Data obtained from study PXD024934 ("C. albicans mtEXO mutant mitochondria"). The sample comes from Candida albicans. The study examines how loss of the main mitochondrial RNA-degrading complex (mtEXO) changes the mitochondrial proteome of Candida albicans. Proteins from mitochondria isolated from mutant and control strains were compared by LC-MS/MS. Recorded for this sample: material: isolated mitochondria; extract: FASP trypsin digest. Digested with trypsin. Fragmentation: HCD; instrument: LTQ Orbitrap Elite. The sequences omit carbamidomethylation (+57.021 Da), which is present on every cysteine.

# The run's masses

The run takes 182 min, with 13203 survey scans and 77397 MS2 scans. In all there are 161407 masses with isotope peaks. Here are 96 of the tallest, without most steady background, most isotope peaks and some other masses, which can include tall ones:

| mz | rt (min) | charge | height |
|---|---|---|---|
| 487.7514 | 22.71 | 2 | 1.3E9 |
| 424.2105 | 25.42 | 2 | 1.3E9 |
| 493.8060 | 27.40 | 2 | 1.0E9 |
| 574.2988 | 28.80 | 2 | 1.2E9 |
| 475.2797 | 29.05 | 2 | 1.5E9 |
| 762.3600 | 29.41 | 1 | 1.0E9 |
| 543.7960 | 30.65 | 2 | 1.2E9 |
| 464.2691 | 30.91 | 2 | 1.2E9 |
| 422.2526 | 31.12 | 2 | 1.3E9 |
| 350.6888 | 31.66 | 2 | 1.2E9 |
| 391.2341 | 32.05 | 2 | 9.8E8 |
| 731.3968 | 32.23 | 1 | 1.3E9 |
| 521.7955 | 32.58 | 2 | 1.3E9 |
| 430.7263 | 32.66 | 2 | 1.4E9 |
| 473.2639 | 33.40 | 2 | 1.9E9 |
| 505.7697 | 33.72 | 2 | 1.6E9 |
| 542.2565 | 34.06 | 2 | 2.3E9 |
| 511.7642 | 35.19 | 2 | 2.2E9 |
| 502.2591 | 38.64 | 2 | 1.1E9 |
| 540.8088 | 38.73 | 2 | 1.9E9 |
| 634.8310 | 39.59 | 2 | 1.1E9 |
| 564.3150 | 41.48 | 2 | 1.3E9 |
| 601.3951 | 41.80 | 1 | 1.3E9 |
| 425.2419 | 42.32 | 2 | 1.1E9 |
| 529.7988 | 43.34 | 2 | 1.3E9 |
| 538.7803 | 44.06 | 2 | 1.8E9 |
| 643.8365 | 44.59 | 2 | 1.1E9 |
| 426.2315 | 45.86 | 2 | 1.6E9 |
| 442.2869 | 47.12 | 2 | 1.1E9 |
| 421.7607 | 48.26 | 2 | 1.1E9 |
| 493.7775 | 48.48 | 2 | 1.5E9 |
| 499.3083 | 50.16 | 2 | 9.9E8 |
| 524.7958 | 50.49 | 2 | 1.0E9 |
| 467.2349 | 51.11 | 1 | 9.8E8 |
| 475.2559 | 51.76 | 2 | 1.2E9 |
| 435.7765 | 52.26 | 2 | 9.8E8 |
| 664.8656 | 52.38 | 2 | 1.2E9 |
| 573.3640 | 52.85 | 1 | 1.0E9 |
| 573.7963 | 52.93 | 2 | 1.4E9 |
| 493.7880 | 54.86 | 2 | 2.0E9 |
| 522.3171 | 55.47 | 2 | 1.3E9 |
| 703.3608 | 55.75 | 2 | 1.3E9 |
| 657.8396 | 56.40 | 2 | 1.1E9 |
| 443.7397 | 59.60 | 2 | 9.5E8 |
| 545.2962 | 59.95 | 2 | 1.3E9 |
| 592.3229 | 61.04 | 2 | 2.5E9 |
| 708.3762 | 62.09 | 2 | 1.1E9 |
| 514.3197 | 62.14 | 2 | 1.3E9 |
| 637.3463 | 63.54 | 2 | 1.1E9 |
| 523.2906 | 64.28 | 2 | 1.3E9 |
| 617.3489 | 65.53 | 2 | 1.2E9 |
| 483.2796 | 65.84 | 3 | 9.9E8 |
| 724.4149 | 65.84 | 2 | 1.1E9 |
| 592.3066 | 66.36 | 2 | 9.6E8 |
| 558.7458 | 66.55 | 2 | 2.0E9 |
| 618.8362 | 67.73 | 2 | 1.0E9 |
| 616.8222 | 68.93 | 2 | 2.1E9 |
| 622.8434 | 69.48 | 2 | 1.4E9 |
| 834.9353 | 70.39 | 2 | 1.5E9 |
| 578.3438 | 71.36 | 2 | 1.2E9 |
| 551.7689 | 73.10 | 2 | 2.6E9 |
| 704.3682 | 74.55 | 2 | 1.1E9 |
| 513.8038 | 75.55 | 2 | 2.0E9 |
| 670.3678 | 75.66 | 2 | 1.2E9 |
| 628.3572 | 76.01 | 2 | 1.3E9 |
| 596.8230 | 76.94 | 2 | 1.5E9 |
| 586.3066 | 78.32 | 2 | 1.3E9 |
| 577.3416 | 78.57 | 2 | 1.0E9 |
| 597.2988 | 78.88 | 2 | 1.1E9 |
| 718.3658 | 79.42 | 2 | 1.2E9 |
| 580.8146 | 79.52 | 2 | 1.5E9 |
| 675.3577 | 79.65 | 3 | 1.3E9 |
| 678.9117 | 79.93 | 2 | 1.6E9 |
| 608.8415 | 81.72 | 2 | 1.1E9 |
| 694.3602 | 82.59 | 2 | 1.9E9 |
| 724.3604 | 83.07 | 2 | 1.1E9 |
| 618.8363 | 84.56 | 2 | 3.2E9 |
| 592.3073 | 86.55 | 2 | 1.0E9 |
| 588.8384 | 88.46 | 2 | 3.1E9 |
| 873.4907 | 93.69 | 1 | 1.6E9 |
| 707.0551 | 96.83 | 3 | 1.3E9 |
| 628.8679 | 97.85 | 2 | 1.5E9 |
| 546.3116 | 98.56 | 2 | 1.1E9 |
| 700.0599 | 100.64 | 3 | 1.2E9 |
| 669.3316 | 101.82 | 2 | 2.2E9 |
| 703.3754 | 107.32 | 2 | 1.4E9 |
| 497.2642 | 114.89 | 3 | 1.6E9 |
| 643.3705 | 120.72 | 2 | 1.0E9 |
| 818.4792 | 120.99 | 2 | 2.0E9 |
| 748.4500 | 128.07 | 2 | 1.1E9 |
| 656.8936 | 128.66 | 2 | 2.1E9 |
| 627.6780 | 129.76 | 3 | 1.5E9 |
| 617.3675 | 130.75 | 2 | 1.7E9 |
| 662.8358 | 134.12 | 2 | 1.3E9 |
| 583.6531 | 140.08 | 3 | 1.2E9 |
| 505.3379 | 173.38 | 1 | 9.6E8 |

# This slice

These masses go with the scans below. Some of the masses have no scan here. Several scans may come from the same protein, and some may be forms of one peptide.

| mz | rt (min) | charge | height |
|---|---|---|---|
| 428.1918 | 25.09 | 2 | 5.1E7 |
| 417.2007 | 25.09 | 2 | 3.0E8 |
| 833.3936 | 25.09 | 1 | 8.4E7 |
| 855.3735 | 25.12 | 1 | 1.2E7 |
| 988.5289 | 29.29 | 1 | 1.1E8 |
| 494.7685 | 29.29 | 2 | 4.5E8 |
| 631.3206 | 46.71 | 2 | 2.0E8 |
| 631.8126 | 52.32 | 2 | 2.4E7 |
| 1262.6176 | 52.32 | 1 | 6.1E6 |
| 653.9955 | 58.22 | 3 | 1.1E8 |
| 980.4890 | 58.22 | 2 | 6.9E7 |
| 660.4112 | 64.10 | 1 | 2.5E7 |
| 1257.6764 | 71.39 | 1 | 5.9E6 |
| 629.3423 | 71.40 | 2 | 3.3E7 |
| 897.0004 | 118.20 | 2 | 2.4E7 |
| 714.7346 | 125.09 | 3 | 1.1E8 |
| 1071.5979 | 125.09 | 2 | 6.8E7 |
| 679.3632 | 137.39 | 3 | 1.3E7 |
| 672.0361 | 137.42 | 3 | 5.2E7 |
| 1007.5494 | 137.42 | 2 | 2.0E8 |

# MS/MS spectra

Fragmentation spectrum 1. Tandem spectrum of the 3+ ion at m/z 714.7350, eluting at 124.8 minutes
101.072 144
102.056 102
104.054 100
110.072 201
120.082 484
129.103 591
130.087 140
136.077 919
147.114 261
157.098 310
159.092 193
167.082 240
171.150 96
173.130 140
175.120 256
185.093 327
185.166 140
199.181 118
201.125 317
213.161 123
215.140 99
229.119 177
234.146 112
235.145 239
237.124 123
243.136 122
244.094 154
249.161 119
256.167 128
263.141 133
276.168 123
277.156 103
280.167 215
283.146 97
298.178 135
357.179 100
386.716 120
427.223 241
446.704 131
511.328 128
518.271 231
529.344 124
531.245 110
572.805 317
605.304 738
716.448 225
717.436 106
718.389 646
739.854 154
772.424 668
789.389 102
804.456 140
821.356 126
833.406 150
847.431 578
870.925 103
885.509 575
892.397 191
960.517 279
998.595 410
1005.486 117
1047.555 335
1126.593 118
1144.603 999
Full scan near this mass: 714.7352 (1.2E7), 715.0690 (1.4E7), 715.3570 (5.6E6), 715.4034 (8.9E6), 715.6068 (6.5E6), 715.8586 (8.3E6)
Peaks accounted for:
175.120  y1 +R
276.168  y2 +T
518.271  y4 +NQ
605.304  y5 +S
718.389  y6 +L
847.431  y7 +E
960.517  y8 +L
1047.555  y9 +S
1144.603  y10 +P
572.805  y10(2+)
772.424  b7
386.716  b7(2+)
885.509  b8 +I
998.595  b9 +L
1126.593  y10-18
511.328  b5-18
256.167  b5-18(2+)
804.456  b15-17(2+)
157.098  internal PS-28
167.082  internal PS-18
173.130  internal IS-28
185.093  internal PS
201.125  internal IS
215.140  internal LE-28
229.119  internal DI
243.136  internal LE
244.094  internal QD
280.167  internal LPS-18
298.178  internal LPS
357.179  internal IQD
427.223  internal PSLE
101.072  immonium Q
102.056  immonium E
Assignment: KISSIQDILPSLELSNQTR
Chance of being right: 99%

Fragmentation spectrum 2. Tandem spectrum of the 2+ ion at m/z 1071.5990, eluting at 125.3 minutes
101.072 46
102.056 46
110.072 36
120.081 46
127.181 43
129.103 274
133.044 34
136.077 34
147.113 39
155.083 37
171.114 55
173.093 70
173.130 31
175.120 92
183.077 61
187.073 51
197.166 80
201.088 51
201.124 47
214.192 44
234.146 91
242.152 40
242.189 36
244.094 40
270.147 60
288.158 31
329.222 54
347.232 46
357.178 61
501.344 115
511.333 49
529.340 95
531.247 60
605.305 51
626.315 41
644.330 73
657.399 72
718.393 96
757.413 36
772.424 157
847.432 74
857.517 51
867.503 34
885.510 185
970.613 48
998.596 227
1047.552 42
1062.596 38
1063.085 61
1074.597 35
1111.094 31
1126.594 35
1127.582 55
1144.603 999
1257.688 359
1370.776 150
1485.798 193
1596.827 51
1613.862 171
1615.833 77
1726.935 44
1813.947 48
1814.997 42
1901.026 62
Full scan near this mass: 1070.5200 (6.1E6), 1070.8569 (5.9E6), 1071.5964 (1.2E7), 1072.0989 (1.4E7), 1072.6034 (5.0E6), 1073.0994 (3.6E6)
The same neutral mass as scan 1, at another charge and at about the same time. Shared peaks include scan 1's b8, b9, y1, y5, y6, y7, y9 and y10.
Peaks accounted for:
175.120  y1 +R
605.305  y5
718.393  y6 +L
847.432  y7 +E
1047.552  y9 +SL
1144.603  y10 +P
1257.688  y11 +L
1370.776  y12 +I
1485.798  y13 +D
1613.862  y14 +Q
1726.935  y15 +I
1901.026  y17 +SS
242.189  b2 +KI
329.222  b3 +S
529.340  b5 +SI
657.399  b6 +Q
772.424  b7 +D
885.510  b8 +I
998.596  b9 +L
1126.594  y10-18
1127.582  y10-17
1596.827  y14-17
511.333  b5-18
867.503  b8-18
214.192  a2
501.344  a5
857.517  a8
1062.596  parent-18(2+)
1063.085  parent-17(2+)
173.130  internal IS-28
201.124  internal IS
242.152  internal IQ
244.094  internal QD
270.147  internal ISS-18
288.158  internal ISS
357.178  internal IQD
101.072  immonium Q
102.056  immonium E
Assignment: KISSIQDILPSLELSNQTR
Chance of being right: 99%

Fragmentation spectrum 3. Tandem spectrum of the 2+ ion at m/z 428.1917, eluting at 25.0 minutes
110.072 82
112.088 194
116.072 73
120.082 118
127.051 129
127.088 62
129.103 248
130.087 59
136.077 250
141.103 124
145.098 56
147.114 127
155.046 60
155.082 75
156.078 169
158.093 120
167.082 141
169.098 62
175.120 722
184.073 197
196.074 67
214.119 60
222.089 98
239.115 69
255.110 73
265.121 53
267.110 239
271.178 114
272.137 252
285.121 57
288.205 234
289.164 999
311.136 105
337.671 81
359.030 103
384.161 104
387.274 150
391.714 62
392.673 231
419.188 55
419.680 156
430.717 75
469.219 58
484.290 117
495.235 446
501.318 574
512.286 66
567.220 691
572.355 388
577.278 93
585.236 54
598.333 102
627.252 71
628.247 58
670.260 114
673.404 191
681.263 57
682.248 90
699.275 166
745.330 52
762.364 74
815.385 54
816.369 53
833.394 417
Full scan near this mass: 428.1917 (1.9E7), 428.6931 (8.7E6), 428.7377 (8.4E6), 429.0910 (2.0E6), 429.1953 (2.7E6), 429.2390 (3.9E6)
Peaks accounted for:
175.120  y1 +R
289.164  y2 +N
392.673  y7(2+)
169.098  b2 +AP
567.220  b6
681.263  b7 +N
158.093  y1-17
272.137  y2-17
670.260  y6-17
384.161  y7-17(2+)
141.103  a2
419.188  parent-18(2+)
419.680  parent-17(2+)
112.088  immonium R-17
120.082  immonium F
Assignment: APGFGDNR + a sodium ion in place of a proton (+21.982 Da) (site open)
Chance of being right: 90%

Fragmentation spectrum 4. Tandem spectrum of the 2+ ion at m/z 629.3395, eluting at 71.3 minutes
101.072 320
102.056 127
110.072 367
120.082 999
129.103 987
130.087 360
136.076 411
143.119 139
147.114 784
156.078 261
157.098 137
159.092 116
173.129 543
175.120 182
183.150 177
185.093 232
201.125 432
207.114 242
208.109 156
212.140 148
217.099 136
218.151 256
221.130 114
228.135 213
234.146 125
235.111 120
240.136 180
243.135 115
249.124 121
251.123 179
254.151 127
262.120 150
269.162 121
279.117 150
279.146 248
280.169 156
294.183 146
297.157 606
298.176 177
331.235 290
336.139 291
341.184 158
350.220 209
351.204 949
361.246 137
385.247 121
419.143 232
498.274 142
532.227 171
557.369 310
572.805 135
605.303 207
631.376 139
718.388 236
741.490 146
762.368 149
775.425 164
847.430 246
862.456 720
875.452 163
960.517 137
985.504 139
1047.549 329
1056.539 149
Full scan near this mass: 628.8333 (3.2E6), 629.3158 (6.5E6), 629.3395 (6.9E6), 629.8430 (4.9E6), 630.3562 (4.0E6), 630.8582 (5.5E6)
Compared with scan 1, this peptide measures about 884.52 Da lighter. Shared peaks include scan 1's y1, y5, y6, y7, y8, y9 and y10(2+).
Peaks accounted for:
175.120  y1 +R
605.303  y5
718.388  y6 +L
847.430  y7 +E
960.517  y8 +L
1047.549  y9 +S
572.805  y10(2+) +P
298.176  b3 +LPS
280.169  b3-18
183.150  a2
101.072  immonium Q
102.056  immonium E
Assignment: LPSLELSNQTR
Chance of being right: 90%

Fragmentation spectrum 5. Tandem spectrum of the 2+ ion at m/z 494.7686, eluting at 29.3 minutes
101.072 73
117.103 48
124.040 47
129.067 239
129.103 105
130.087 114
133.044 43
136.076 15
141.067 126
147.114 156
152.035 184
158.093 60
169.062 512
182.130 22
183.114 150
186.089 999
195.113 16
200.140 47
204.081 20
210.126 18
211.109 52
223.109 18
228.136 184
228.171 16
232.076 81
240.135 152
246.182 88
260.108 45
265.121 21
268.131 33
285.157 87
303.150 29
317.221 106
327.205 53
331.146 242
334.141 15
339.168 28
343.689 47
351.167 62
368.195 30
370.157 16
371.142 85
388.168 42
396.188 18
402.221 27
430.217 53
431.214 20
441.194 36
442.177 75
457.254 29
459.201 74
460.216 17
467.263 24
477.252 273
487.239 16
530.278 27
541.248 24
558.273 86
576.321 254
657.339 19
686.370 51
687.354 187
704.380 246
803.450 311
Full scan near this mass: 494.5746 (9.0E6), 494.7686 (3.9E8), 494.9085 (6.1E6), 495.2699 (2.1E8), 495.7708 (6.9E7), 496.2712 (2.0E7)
Peaks accounted for:
147.114  y1 +K
246.182  y2 +V
317.221  y3 +A
477.252  y4 +C
576.321  y5 +V
704.380  y6 +Q
803.450  y7 +V
186.089  b2 +GQ
285.157  b3 +V
129.103  y1-18
130.087  y1-17
228.171  y2-18
687.354  y6-17
169.062  b2-17
268.131  b3-17
396.188  b4-17
158.093  a2
200.140  internal QV-28
204.081  internal CA-28
228.136  internal QV
232.076  internal CA
260.108  internal VC
327.205  internal VQV
331.146  internal VCA
388.168  internal QVC
430.217  internal VCAV
459.201  internal QVCA
487.239  internal VQVC
101.072  immonium Q
133.044  immonium C(cam)
Assignment: GQVQVCAVK
Chance of being right: 99%

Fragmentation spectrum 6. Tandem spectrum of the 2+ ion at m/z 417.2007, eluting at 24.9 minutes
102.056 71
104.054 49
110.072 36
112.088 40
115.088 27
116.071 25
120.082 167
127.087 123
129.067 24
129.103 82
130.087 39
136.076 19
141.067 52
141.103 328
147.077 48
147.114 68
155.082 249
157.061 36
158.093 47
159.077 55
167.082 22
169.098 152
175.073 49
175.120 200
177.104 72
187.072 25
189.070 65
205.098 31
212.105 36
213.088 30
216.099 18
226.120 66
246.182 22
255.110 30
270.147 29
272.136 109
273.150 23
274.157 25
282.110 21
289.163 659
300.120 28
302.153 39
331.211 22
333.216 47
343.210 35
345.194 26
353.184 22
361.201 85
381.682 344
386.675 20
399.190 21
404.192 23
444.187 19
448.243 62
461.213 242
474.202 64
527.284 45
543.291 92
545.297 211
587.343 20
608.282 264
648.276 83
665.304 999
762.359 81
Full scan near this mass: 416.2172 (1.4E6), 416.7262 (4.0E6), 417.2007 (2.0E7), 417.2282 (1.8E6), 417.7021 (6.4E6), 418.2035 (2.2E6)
Against scan 3, the neutral mass is about 21.98 Da lighter. Recurring here: scan 3's b2, y1 and y2. Moved by the same mass, divided by the ion's charge: that scan's y7(2+) to 381.682.
Peaks accounted for:
175.120  y1 +R
289.163  y2 +N
404.192  y3 +D
461.213  y4 +G
608.282  y5 +F
665.304  y6 +G
762.359  y7 +P
381.682  y7(2+)
169.098  b2 +AP
226.120  b3 +G
158.093  y1-17
272.136  y2-17
444.187  y4-17
648.276  y6-17
141.103  a2
127.087  internal PG-28
155.082  internal PG
177.104  internal GF-28
205.098  internal GF
302.153  internal PGF
474.202  internal PGFGD
112.088  immonium R-17
120.082  immonium F
Assignment: APGFGDNR
Chance of being right: 99%

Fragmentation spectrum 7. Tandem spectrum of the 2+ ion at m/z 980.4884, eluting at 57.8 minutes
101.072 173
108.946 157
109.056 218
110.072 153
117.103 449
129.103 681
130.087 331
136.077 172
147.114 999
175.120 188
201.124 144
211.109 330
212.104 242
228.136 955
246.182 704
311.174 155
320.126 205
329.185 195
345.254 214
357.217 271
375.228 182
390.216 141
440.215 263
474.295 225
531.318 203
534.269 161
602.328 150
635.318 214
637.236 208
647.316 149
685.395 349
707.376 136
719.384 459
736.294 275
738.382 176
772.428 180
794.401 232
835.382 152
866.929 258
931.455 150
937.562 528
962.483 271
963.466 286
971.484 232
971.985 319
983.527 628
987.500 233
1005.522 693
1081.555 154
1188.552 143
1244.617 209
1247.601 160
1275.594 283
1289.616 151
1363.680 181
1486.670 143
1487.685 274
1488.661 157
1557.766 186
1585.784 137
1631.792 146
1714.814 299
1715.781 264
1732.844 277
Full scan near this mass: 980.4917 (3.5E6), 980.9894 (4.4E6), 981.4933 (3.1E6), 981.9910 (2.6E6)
Peaks accounted for:
175.120  y1 +R
602.328  y5
1289.616  y12
971.484  b9
1585.784  b15
1714.814  b16 +E
971.985  parent-17(2+)
Assignment: EDTVLLNGEGSKDNLEAR
Chance of being right: 60%

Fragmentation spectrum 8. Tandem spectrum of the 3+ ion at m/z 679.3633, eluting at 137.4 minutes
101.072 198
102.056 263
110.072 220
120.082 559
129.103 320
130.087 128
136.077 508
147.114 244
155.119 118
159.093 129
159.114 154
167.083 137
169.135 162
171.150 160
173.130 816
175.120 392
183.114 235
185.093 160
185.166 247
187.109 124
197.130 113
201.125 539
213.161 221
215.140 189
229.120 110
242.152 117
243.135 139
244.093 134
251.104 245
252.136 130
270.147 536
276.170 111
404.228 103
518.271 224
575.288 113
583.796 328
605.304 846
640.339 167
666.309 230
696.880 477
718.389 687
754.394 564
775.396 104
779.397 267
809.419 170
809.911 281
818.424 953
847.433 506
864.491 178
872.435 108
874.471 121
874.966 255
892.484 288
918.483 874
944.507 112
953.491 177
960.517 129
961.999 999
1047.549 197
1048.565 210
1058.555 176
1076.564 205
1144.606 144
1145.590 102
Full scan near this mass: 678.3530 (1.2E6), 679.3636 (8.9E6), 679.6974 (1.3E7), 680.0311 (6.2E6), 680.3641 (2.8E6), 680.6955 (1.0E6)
Compared with scan 1, this peptide measures about 106.12 Da lighter. Shared peaks include that scan's y2, y4, y5, y6, y7, y8, y9 and y10. Shifted by that mass: that scan's b7 to 666.309 (b6 here), b8 to 779.397 (b7 here), b9 to 892.484 (b8 here).
Peaks accounted for:
175.120  y1 +R
276.170  y2 +T
404.228  y3 +Q
518.271  y4 +N
605.304  y5 +S
718.389  y6 +L
847.433  y7 +E
960.517  y8 +L
1047.549  y9 +S
1144.606  y10 +P
754.394  y13(2+) +D(na)IL
818.424  y14(2+) +Q
874.966  y15(2+) +I
918.483  y16(2+) +S
961.999  y17(2+) +S
201.125  b2 +IS
666.309  b6
779.397  b7 +I
892.484  b8 +L
1076.564  b10 +PS
809.419  y14-18(2+)
809.911  y14-17(2+)
953.491  y17-17(2+)
183.114  b2-18
270.147  b3-18
874.471  b8-18
1058.555  b10-18
173.130  a2
864.491  a8
1048.565  a10
167.083  internal PS-18
185.093  internal PS
215.140  internal LE-28
242.152  internal IQ
243.135  internal LE
251.104  internal D(na)I
101.072  immonium Q
102.056  immonium E
Assignment: ISSIQDILPSLELSNQTR, carrying a sodium ion in place of a proton (+21.982 Da) at an undetermined site
Chance of being right: 90%

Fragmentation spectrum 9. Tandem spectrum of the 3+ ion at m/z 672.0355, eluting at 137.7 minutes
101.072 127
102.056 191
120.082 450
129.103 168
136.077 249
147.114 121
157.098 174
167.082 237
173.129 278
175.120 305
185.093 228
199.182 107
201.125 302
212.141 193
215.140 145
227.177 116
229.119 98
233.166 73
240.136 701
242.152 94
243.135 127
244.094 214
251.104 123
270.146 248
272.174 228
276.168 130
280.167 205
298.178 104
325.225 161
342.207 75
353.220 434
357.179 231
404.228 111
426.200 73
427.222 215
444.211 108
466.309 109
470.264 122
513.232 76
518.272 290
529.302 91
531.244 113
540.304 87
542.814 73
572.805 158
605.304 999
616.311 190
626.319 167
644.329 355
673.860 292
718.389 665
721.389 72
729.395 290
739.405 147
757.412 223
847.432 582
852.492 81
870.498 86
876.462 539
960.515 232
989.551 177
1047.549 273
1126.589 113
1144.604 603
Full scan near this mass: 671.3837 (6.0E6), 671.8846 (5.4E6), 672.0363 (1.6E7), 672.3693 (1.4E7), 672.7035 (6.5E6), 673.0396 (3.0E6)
Against scan 8, the neutral mass is about 21.98 Da lighter. The peaks in common include that scan's y3, y4, y5, y6, y7, y8, y9 and y10. Shifted by that mass: that scan's b6 to 644.329, b7 to 757.412, b8 to 870.498.
Peaks accounted for:
175.120  y1 +R
276.168  y2 +T
404.228  y3 +Q
518.272  y4 +N
605.304  y5 +S
718.389  y6 +L
847.432  y7 +E
960.515  y8 +L
1047.549  y9 +S
1144.604  y10 +P
572.805  y10(2+)
201.125  b2 +IS
529.302  b5 +SIQ
644.329  b6 +D
757.412  b7 +I
870.498  b8 +L
1126.589  y10-18
270.146  b3-18
626.319  b6-18
739.405  b7-18
852.492  b8-18
173.129  a2
157.098  internal PS-28
167.082  internal PS-18
185.093  internal PS
199.182  internal IL-28
215.140  internal LE-28
227.177  internal IL
229.119  internal DI
242.152  internal IQ
243.135  internal LE
244.094  internal QD
280.167  internal LPS-18
298.178  internal LPS
342.207  internal DIL
357.179  internal IQD
427.222  internal PSLE
444.211  internal SIQD
470.264  internal IQDI
540.304  internal PSLEL
101.072  immonium Q
102.056  immonium E
Assignment: ISSIQDILPSLELSNQTR
Chance of being right: 99%

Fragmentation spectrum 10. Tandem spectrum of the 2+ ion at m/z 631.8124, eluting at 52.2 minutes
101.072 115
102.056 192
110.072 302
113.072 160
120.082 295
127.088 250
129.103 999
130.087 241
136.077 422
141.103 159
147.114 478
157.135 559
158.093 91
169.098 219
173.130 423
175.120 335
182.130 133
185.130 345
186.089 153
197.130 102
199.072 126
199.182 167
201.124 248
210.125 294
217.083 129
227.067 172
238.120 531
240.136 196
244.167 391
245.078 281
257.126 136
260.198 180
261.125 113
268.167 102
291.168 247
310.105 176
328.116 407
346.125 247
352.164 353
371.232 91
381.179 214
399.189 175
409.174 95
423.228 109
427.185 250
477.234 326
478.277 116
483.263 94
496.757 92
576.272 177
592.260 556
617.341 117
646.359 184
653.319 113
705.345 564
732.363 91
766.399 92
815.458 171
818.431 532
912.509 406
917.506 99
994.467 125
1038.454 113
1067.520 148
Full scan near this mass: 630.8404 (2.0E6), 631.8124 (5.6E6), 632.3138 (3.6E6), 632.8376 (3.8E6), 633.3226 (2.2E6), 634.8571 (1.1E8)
Peaks accounted for:
147.114  y1 +K
291.168  y3 +GS
477.234  y5 +GE
592.260  y6 +N(deam)
705.345  y7 +L
818.431  y8 +L
917.506  y9 +V
245.078  b2 +ED
346.125  b3 +T
129.103  y1-18
130.087  y1-17
227.067  b2-18
328.116  b3-18
427.185  b4-18
102.056  a1
217.083  a2
Assignment: EDTVLLN(deam)GEGSK
Chance of being right: 99%

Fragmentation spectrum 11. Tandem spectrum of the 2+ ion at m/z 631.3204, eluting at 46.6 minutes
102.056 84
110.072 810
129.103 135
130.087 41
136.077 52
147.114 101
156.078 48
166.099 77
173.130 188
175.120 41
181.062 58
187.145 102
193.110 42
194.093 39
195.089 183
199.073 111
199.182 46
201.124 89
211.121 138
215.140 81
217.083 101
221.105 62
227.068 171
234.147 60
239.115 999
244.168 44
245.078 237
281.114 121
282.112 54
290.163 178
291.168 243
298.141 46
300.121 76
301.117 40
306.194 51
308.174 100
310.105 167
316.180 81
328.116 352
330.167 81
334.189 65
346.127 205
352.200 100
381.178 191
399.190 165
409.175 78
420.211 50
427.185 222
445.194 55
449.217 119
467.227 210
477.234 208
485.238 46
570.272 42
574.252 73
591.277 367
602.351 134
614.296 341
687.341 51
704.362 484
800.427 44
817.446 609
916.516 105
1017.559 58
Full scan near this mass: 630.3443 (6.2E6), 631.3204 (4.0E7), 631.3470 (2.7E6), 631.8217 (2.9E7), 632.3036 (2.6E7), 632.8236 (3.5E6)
Compared with scan 10, this peptide measures about 0.98 Da lighter. Recurring here: that scan's b2, b3, y1, y3 and y5. Shifted by that mass: scan 10's y6 to 591.277, y7 to 704.362, y8 to 817.446, y9 to 916.516.
Peaks accounted for:
147.114  y1 +K
234.147  y2 +S
291.168  y3 +G
420.211  y4 +E
477.234  y5 +G
591.277  y6 +N
704.362  y7 +L
817.446  y8 +L
916.516  y9 +V
1017.559  y10 +T
245.078  b2 +ED
346.127  b3 +T
445.194  b4 +V
129.103  y1-18
130.087  y1-17
574.252  y6-17
687.341  y7-17
800.427  y8-17
227.068  b2-18
328.116  b3-18
427.185  b4-18
102.056  a1
217.083  a2
173.130  internal TV-28
201.124  internal TV
301.117  internal NGE
Assignment: EDTVLLNGEGSK
Chance of being right: 99%

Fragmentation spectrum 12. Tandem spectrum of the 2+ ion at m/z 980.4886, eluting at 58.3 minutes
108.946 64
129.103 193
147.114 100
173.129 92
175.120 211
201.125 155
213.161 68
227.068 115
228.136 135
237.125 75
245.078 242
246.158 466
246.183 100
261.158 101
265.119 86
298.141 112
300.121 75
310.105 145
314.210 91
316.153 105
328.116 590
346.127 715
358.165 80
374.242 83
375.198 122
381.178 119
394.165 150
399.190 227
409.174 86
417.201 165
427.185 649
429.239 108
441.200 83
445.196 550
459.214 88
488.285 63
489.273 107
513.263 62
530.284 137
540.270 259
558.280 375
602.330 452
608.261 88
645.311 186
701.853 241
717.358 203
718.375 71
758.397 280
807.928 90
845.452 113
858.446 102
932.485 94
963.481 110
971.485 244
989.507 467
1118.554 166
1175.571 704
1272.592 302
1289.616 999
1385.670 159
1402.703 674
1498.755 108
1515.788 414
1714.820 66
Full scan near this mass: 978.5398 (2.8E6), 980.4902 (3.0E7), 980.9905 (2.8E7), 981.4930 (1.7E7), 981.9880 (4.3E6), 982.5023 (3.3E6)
Compared with scan 11, the neutral mass is about 698.34 Da heavier. Shared peaks include that scan's b2, b3 and b4. Moved by the same mass: that scan's y1 to 845.452 (y7 here), y2 to 932.485 (y8 here), y3 to 989.507 (y9 here), y4 to 1118.554 (y10 here), y5 to 1175.571 (y11 here).
Peaks accounted for:
175.120  y1 +R
246.158  y2 +A
375.198  y3 +E
488.285  y4 +L
602.330  y5 +N
717.358  y6 +D
845.452  y7 +K
932.485  y8 +S
989.507  y9 +G
1118.554  y10 +E
1175.571  y11 +G
1289.616  y12 +N
645.311  y12(2+)
1402.703  y13 +L
701.853  y13(2+)
1515.788  y14 +L
758.397  y14(2+)
807.928  y15(2+) +V
245.078  b2 +ED
346.127  b3 +T
445.196  b4 +V
558.280  b5 +L
1714.820  b16
1272.592  y12-17
1385.670  y13-17
1498.755  y14-17
227.068  b2-18
328.116  b3-18
427.185  b4-18
540.270  b5-18
417.201  a4
530.284  a5
173.129  internal TV-28
201.125  internal TV
213.161  internal VL
228.136  internal LN
298.141  internal DTV-18
314.210  internal TVL
316.153  internal DTV
429.239  internal DTVL
Assignment: EDTVLLNGEGSKDNLEAR
Chance of being right: 99%

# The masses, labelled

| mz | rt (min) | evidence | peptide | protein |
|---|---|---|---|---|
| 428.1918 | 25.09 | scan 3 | APGFGDNR + a sodium ion in place of a proton (+21.982 Da) (site open) | HSP60 |
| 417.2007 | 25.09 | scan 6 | APGFGDNR | HSP60 |
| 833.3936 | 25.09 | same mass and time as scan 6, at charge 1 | APGFGDNR | HSP60 |
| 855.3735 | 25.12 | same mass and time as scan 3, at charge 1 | APGFGDNR plus a sodium ion in place of a proton (+21.982 Da), site not determined | HSP60 |
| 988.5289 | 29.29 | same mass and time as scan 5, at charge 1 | GQVQVCAVK | HSP60 |
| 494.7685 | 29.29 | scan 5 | GQVQVCAVK | HSP60 |
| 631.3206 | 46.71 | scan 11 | EDTVLLNGEGSK | HSP60 |
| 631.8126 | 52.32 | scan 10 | EDTVLLN(deam)GEGSK | HSP60 |
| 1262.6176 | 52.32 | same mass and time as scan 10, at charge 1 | EDTVLLN(deam)GEGSK | HSP60 |
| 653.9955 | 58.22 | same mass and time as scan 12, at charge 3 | EDTVLLNGEGSKDNLEAR | HSP60 |
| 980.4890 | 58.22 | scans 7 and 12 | EDTVLLNGEGSKDNLEAR | HSP60 |
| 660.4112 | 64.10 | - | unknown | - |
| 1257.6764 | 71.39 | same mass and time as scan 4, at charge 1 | LPSLELSNQTR | HSP60 |
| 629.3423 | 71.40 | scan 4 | LPSLELSNQTR | HSP60 |
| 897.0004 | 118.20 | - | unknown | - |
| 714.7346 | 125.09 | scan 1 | KISSIQDILPSLELSNQTR | HSP60 |
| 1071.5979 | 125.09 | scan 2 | KISSIQDILPSLELSNQTR | HSP60 |
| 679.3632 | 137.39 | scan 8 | ISSIQDILPSLELSNQTR with a sodium ion in place of a proton (+21.982 Da) (unlocalised) | HSP60 |
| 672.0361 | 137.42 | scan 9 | ISSIQDILPSLELSNQTR | HSP60 |
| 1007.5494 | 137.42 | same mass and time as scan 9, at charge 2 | ISSIQDILPSLELSNQTR | HSP60 |

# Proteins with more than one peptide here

- Scans 1, 2, 3, 4, 5, 6, 8, 9, 10, 11 and 12: 7 peptides of Heat shock protein 60, mitochondrial (HSP60, O74261). These scans cover residues 242-260, 285-301 and 344-361 of its 566 residues. Scan 7 may belong here too.